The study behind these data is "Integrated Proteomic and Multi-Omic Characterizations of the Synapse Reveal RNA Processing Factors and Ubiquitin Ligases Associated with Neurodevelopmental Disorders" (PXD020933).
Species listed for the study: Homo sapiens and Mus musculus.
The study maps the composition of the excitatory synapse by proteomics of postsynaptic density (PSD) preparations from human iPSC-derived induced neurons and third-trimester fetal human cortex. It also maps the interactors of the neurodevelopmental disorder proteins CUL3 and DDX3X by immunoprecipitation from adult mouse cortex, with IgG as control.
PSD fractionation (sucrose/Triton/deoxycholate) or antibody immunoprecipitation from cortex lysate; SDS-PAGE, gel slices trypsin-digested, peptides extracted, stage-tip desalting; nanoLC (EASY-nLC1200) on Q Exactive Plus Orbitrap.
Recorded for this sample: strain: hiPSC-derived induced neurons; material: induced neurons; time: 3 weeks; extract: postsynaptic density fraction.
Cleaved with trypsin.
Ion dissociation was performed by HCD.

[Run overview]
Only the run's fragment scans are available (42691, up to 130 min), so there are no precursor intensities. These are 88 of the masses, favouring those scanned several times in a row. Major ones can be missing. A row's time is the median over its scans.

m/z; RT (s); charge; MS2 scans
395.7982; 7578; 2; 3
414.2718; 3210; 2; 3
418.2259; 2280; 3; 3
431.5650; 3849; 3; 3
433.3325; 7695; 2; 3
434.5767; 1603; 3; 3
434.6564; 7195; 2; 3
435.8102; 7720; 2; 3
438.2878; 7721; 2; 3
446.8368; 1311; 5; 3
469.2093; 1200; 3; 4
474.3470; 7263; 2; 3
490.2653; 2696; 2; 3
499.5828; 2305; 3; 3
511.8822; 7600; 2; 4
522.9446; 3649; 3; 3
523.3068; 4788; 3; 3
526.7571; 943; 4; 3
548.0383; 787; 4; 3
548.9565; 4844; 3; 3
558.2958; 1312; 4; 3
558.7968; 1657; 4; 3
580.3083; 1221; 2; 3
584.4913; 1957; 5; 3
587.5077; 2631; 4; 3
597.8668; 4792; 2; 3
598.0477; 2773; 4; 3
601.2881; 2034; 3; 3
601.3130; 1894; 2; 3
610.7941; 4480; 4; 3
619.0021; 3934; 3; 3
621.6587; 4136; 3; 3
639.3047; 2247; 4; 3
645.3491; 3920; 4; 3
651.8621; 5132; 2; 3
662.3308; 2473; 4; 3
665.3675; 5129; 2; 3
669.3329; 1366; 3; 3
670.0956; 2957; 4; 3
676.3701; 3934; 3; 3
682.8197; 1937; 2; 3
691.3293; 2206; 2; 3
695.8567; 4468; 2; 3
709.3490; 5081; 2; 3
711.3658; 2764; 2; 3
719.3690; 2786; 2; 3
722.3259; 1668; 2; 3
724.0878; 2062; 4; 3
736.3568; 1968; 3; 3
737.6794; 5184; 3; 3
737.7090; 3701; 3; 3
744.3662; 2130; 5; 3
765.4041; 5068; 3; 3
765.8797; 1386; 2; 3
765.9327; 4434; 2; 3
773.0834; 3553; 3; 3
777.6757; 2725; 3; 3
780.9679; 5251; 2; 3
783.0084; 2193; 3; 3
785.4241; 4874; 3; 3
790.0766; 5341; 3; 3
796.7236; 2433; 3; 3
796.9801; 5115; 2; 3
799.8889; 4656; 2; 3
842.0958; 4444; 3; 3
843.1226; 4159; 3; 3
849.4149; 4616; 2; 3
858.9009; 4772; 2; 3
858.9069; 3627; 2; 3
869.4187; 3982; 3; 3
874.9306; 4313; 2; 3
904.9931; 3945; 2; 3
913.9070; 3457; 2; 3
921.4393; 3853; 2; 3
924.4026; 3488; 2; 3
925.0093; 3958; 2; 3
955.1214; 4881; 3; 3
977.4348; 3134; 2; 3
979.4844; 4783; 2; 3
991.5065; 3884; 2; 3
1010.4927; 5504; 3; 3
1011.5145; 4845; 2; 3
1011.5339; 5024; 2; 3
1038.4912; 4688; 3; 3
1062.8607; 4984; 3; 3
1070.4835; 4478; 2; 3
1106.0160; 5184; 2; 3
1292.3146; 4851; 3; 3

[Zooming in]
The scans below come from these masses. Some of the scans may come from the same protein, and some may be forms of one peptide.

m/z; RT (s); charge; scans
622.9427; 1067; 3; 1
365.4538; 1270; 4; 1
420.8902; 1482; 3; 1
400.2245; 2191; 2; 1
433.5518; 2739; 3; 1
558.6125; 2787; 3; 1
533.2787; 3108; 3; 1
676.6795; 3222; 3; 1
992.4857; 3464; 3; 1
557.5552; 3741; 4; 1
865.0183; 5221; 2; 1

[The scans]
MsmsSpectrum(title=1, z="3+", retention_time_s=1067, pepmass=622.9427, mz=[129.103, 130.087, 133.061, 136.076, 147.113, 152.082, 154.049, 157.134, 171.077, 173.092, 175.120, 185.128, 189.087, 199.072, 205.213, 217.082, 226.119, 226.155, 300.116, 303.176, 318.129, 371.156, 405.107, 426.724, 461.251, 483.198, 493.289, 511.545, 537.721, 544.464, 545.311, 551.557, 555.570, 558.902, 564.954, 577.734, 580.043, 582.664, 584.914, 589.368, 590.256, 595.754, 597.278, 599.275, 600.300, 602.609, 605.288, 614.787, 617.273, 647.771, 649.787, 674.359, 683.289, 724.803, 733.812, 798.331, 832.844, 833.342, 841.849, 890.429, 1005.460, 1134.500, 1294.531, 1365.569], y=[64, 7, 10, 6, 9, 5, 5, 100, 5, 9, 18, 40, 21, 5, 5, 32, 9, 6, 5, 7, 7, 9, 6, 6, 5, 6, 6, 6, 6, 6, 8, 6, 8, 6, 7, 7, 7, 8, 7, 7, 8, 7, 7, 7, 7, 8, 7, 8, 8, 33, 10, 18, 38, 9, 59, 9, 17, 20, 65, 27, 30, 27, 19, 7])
Rank 1: ALSETAC[Carbamidomethyl]EDSEENKQR
Certainty: very high
From: Volume-regulated anion channel subunit LRRC8D (LRRC8D, Q7L1W4)
Assignments: 175.120 = y1; 303.176 = y2; 545.311 = y4; 674.359 = y5; 890.429 = y7; 1005.460 = y8; 1134.500 = y9; 1294.531 = y10; 647.771 = y10^2; 1365.569 = y11; 683.289 = y11^2; 733.812 = y12^2; 798.331 = y13^2; 841.849 = y14^2; 185.128 = b2; 724.803 = y12-H2O^2; 832.844 = y14-H2O^2; 833.342 = y14-NH3^2; 157.134 = a2; 617.273 = prec-NH3^3; 173.092 = internal-TA; 189.087 = internal-SE-CO; 199.072 = internal-SE-H2O; 217.082 = internal-SE; 318.129 = internal-SET; 405.107 = internal-C[Carbamidomethyl]ED

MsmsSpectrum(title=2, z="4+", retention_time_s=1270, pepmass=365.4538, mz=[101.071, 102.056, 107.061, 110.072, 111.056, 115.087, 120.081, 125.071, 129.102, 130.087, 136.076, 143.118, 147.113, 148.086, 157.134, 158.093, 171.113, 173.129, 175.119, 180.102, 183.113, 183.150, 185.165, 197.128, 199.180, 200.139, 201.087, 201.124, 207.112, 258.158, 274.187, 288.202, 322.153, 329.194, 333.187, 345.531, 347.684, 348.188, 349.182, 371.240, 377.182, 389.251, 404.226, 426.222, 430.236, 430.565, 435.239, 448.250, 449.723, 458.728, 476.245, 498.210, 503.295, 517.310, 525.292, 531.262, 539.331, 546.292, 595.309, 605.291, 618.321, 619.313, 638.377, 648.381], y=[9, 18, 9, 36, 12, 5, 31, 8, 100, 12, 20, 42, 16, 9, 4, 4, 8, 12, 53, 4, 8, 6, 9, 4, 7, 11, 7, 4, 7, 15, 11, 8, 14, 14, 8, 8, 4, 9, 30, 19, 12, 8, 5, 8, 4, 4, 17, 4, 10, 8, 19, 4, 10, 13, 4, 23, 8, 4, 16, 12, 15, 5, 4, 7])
Rank 1: GLVKVNDKEVSDR
Certainty: very high
From: Breakpoint cluster region protein (BCR, P11274)
Assignments: 175.119 = y1; 377.182 = y3; 476.245 = y4; 605.291 = y5; 531.262 = y9^2; 595.309 = y10^2; 430.236 = y11^3; 171.113 = b2; 158.093 = y1-NH3; 143.118 = a2; 102.056 = imm. E

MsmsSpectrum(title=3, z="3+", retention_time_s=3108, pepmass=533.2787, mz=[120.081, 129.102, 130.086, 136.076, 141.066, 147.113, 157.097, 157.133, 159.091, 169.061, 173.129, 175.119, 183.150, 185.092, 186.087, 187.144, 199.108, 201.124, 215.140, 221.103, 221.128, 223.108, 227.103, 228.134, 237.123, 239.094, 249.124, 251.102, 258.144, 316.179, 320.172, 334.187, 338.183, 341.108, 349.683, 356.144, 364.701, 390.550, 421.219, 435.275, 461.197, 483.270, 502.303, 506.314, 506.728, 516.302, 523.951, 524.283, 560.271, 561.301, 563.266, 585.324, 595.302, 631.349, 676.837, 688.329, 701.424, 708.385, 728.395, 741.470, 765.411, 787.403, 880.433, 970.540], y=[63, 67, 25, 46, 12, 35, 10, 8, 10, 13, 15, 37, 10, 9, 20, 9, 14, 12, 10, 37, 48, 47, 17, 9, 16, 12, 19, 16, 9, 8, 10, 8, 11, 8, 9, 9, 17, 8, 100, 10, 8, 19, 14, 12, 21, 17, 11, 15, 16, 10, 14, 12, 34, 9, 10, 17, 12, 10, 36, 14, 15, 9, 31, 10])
Rank 1: SYLTYDNPDILKR
Certainty: high
From: Pikachurin (EGFLAM, Q63HQ2)
Assignments: 175.119 = y1; 741.470 = y6; 970.540 = y8; 251.102 = b2; 223.108 = a2; 136.076 = imm. Y

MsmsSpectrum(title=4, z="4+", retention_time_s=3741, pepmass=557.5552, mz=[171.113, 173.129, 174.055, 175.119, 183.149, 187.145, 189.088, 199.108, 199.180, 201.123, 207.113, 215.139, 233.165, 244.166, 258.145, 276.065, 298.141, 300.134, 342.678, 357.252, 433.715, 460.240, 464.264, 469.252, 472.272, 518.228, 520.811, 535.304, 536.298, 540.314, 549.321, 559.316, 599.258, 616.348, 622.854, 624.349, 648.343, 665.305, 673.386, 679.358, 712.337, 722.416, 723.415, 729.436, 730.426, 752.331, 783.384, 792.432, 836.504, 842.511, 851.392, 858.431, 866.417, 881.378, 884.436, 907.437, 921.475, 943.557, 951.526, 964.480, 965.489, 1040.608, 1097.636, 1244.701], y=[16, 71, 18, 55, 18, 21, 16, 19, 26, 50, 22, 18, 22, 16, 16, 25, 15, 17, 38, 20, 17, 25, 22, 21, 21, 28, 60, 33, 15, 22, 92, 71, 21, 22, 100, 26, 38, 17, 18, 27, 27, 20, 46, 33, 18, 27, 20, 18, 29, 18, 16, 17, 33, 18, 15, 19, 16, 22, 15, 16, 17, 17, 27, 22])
Rank 1: M[Oxidation]SLHNLATVFGPTLLRPSEK
Certainty: very high
From: Breakpoint cluster region protein (BCR, P11274)
Assignments: 460.240 = y4; 616.348 = y5; 729.436 = y6; 842.511 = y7; 943.557 = y8; 1040.608 = y9; 520.811 = y9^2; 1097.636 = y10; 549.321 = y10^2; 1244.701 = y11; 622.854 = y11^2; 599.258 = b5; 300.134 = b5^2; 712.337 = b6; 783.384 = b7; 884.436 = b8; 258.145 = y2-H2O; 540.314 = y10-H2O^2; 648.343 = b6-CH4SO; 866.417 = b8-H2O; 433.715 = b8-H2O^2; 965.489 = b9-H2O

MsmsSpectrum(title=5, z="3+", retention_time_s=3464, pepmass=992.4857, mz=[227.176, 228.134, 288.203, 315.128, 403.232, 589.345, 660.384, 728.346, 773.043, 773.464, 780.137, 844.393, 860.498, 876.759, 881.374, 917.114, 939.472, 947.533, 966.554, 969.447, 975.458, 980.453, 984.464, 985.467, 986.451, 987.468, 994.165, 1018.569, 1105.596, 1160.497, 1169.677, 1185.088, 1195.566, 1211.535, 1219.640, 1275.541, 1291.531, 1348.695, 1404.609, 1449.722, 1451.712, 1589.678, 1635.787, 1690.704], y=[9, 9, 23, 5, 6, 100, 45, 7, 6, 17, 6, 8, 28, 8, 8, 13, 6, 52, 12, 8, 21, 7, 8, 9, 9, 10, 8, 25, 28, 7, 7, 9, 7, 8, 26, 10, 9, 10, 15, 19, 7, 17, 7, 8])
Rank 1: QVENKENIEGAQDATENSASSLAPGFIR
Certainty: very high
From: Tyrosine-protein kinase ABL2 (ABL2, P42684)
Assignments: 288.203 = y2; 589.345 = y5; 660.384 = y6; 773.464 = y7; 860.498 = y8; 947.533 = y9; 1018.569 = y10; 1105.596 = y11; 1219.640 = y12; 1348.695 = y13; 1449.722 = y14; 1635.787 = y16; 228.134 = b2; 728.346 = b6; 1195.566 = b11-NH3; 315.128 = internal-AQD

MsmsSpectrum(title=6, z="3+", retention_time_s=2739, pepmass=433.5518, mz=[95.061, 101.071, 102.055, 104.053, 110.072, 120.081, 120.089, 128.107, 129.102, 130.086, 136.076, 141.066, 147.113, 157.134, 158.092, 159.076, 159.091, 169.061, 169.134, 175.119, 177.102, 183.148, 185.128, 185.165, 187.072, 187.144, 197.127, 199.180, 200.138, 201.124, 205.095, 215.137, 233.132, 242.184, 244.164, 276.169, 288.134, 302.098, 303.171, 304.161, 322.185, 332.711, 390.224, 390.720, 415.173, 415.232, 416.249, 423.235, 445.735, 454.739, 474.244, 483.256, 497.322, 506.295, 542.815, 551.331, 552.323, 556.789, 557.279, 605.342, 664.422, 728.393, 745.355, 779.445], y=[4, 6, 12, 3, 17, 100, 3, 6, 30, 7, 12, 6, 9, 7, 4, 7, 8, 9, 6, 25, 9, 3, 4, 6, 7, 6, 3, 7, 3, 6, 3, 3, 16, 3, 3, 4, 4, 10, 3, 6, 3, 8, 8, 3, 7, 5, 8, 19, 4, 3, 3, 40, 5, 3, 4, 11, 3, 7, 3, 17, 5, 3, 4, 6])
Rank 1: EGFGEDLKTFR
Certainty: very high
From: Protein TANC2 (TANC2, Q9HCD6)
Assignments: 175.119 = y1; 322.185 = y2; 423.235 = y3; 551.331 = y4; 276.169 = y4^2; 332.711 = y5^2; 779.445 = y6; 390.224 = y6^2; 483.256 = y8^2; 556.789 = y9^2; 187.072 = b2; 158.092 = y1-NH3; 169.061 = b2-H2O; 102.055 = a1; 159.076 = a2; 177.102 = internal-GF-CO; 205.095 = internal-GF; 242.184 = internal-LK; 302.098 = internal-GED; 120.081 = imm. F

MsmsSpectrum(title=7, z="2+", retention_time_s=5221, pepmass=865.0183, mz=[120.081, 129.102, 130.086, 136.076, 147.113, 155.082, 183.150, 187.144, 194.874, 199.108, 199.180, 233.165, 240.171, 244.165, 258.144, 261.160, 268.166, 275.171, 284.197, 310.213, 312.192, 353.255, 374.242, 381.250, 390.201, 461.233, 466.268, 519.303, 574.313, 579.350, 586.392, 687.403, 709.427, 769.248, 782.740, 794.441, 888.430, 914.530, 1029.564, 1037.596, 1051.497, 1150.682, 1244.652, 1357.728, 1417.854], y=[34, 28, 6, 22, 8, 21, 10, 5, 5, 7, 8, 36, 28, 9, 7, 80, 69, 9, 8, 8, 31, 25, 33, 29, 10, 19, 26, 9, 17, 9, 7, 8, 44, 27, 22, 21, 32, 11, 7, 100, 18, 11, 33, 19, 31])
Rank 1: [Formyl]-GLLPGLLPAPADKLTPK
Certainty: moderate
From: Enhancer of mRNA-decapping protein 4 (EDC4, Q6P2E9), if the peptide is right
Assignments: 147.113 = y1; 244.165 = y2; 586.392 = y5; 1037.596 = y10; 519.303 = y10^2; 1150.682 = y11; 709.427 = y14^2; 199.108 = b2; 312.192 = b3; 466.268 = b5; 579.350 = b6; 129.102 = y1-H2O; 130.086 = y1-NH3; 284.197 = a3; 268.166 = internal-LPG; 381.250 = internal-LLPG

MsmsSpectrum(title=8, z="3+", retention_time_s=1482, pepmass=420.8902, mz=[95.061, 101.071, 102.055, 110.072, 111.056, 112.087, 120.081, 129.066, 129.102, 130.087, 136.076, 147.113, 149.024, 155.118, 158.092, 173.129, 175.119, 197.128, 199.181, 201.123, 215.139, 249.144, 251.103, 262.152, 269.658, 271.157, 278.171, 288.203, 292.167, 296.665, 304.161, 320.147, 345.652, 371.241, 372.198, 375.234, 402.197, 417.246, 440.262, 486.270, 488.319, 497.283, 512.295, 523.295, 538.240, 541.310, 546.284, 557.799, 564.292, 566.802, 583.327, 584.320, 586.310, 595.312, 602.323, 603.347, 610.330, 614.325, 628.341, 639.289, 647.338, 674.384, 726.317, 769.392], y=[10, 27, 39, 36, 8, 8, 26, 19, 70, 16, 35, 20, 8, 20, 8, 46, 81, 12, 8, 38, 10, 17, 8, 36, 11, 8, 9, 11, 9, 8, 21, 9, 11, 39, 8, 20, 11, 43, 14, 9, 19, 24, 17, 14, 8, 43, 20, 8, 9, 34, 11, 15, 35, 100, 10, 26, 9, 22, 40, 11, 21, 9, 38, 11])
Rank 1: AGSRLETEIER
Certainty: very high
From: Tetratricopeptide repeat protein 7B (TTC7B, Q86TV6)
Assignments: 175.119 = y1; 304.161 = y2; 417.246 = y3; 546.284 = y4; 647.338 = y5; 566.802 = y9^2; 595.312 = y10^2; 129.066 = b2; 372.198 = b4; 614.325 = b6; 158.092 = y1-NH3; 557.799 = y9-H2O^2; 586.310 = y10-H2O^2; 111.056 = b2-H2O; 101.071 = a2; 486.270 = internal-SRLE; 102.055 = imm. E; 112.087 = imm. R-NH3

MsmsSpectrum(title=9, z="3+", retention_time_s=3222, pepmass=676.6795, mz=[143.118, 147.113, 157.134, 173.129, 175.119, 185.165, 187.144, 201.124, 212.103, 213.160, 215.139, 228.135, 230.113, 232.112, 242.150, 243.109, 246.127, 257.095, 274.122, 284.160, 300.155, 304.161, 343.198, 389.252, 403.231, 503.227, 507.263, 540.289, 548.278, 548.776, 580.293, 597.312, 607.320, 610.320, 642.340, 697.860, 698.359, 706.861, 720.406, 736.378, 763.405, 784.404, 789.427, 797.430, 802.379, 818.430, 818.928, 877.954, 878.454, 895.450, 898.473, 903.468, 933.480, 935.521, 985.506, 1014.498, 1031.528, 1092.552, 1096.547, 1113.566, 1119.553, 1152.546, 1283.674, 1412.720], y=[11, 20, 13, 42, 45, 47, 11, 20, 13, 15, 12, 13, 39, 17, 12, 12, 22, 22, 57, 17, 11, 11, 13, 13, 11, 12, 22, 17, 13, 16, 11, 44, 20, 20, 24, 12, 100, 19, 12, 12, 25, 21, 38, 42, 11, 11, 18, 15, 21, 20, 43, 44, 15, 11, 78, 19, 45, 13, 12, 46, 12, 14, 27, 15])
Rank 1: LC[Carbamidomethyl]TQLEGLQSTVTGHVER
Certainty: very high
From: Enhancer of mRNA-decapping protein 4 (EDC4, Q6P2E9)
Assignments: 175.119 = y1; 304.161 = y2; 403.231 = y3; 540.289 = y4; 597.312 = y5; 698.359 = y6; 797.430 = y7; 898.473 = y8; 985.506 = y9; 1113.566 = y10; 1283.674 = y12; 642.340 = y12^2; 1412.720 = y13; 706.861 = y13^2; 763.405 = y14^2; 877.954 = y16^2; 274.122 = b2; 503.227 = b4; 802.379 = b7; 1096.547 = y10-NH3; 548.278 = y10-H2O^2; 548.776 = y10-NH3^2; 697.860 = y13-H2O^2; 818.430 = y15-H2O^2; 246.127 = a2; 173.129 = internal-TV-CO; 201.124 = internal-TV; 212.103 = internal-TQ-H2O; 230.113 = internal-TQ; 242.150 = internal-QL; 300.155 = internal-LEG; 343.198 = internal-TQL; 818.928 = y15-H2O^2 iso1; 878.454 = y16^2 iso1

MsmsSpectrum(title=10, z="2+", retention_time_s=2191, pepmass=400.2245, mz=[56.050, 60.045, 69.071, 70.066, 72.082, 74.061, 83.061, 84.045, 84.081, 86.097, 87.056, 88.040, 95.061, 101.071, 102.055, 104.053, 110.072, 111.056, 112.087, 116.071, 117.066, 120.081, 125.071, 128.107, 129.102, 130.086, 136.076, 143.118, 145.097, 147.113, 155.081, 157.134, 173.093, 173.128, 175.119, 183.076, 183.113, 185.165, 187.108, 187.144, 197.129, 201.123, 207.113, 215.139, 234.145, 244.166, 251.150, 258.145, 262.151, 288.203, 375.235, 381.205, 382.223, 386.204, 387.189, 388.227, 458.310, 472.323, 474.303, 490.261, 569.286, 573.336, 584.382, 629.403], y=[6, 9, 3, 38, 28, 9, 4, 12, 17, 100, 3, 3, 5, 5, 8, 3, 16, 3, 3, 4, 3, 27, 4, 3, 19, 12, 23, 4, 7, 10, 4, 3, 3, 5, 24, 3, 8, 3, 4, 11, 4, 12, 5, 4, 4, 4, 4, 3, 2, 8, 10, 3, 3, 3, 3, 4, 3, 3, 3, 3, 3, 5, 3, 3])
Rank 1: SHSLSIR
Certainty: very low
Also possible: THSVSLR [very low]; THSVSIR [very low]
Assignments, assuming the first: 175.119 = y1; 288.203 = y2; 375.235 = y3; 60.045 = a1; 86.097 = imm. L/I; 110.072 = imm. H; 112.087 = imm. R-NH3

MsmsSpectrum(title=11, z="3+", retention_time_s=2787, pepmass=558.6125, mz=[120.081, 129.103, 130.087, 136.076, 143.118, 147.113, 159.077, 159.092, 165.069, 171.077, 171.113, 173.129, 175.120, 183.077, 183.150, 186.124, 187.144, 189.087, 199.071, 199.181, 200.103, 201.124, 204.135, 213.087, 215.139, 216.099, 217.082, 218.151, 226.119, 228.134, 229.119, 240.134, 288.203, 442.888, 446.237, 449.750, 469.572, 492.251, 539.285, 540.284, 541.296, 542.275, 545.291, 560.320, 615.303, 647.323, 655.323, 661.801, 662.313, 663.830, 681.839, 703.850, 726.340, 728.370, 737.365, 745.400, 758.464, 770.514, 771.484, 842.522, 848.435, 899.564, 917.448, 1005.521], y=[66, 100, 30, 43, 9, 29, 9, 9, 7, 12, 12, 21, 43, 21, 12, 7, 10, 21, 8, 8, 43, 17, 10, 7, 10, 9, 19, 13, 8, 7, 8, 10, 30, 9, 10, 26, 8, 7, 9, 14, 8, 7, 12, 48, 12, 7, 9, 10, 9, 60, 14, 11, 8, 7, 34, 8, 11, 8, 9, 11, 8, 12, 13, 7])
Rank 1: AQFPDSEPPRMELR via the M+1 peak
Certainty: high
From: Breakpoint cluster region protein (BCR, P11274)
Assignments: 175.120 = y1; 288.203 = y2; 449.750 = y7^2; 615.303 = y10^2; 663.830 = y11^2; 442.888 = y11^3; 737.365 = y12^2; 200.103 = b2; 655.323 = y11-NH3^2; 183.077 = b2-NH3; 120.081 = imm. F

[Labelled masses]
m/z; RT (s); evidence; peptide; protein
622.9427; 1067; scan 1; ALSETAC[Carbamidomethyl]EDSEENKQR; LRRC8D
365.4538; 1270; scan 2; GLVKVNDKEVSDR; BCR
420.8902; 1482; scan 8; AGSRLETEIER; TTC7B
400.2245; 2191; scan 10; SHSLSIR (only a guess); -
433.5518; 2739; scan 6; EGFGEDLKTFR; TANC2
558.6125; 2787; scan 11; AQFPDSEPPRMELR via the M+1 peak; BCR
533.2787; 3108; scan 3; SYLTYDNPDILKR; EGFLAM
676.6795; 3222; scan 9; LC[Carbamidomethyl]TQLEGLQSTVTGHVER; EDC4
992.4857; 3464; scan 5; QVENKENIEGAQDATENSASSLAPGFIR; ABL2
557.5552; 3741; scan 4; M[Oxidation]SLHNLATVFGPTLLRPSEK; BCR
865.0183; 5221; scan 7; [Formyl]-GLLPGLLPAPADKLTPK (uncertain); EDC4, if the peptide is right

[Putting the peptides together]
- Scans 2, 4 and 11: 3 peptides of Breakpoint cluster region protein (BCR, P11274). These scans cover residues 13-26, 187-199 and 1198-1217 of its 1271 residues.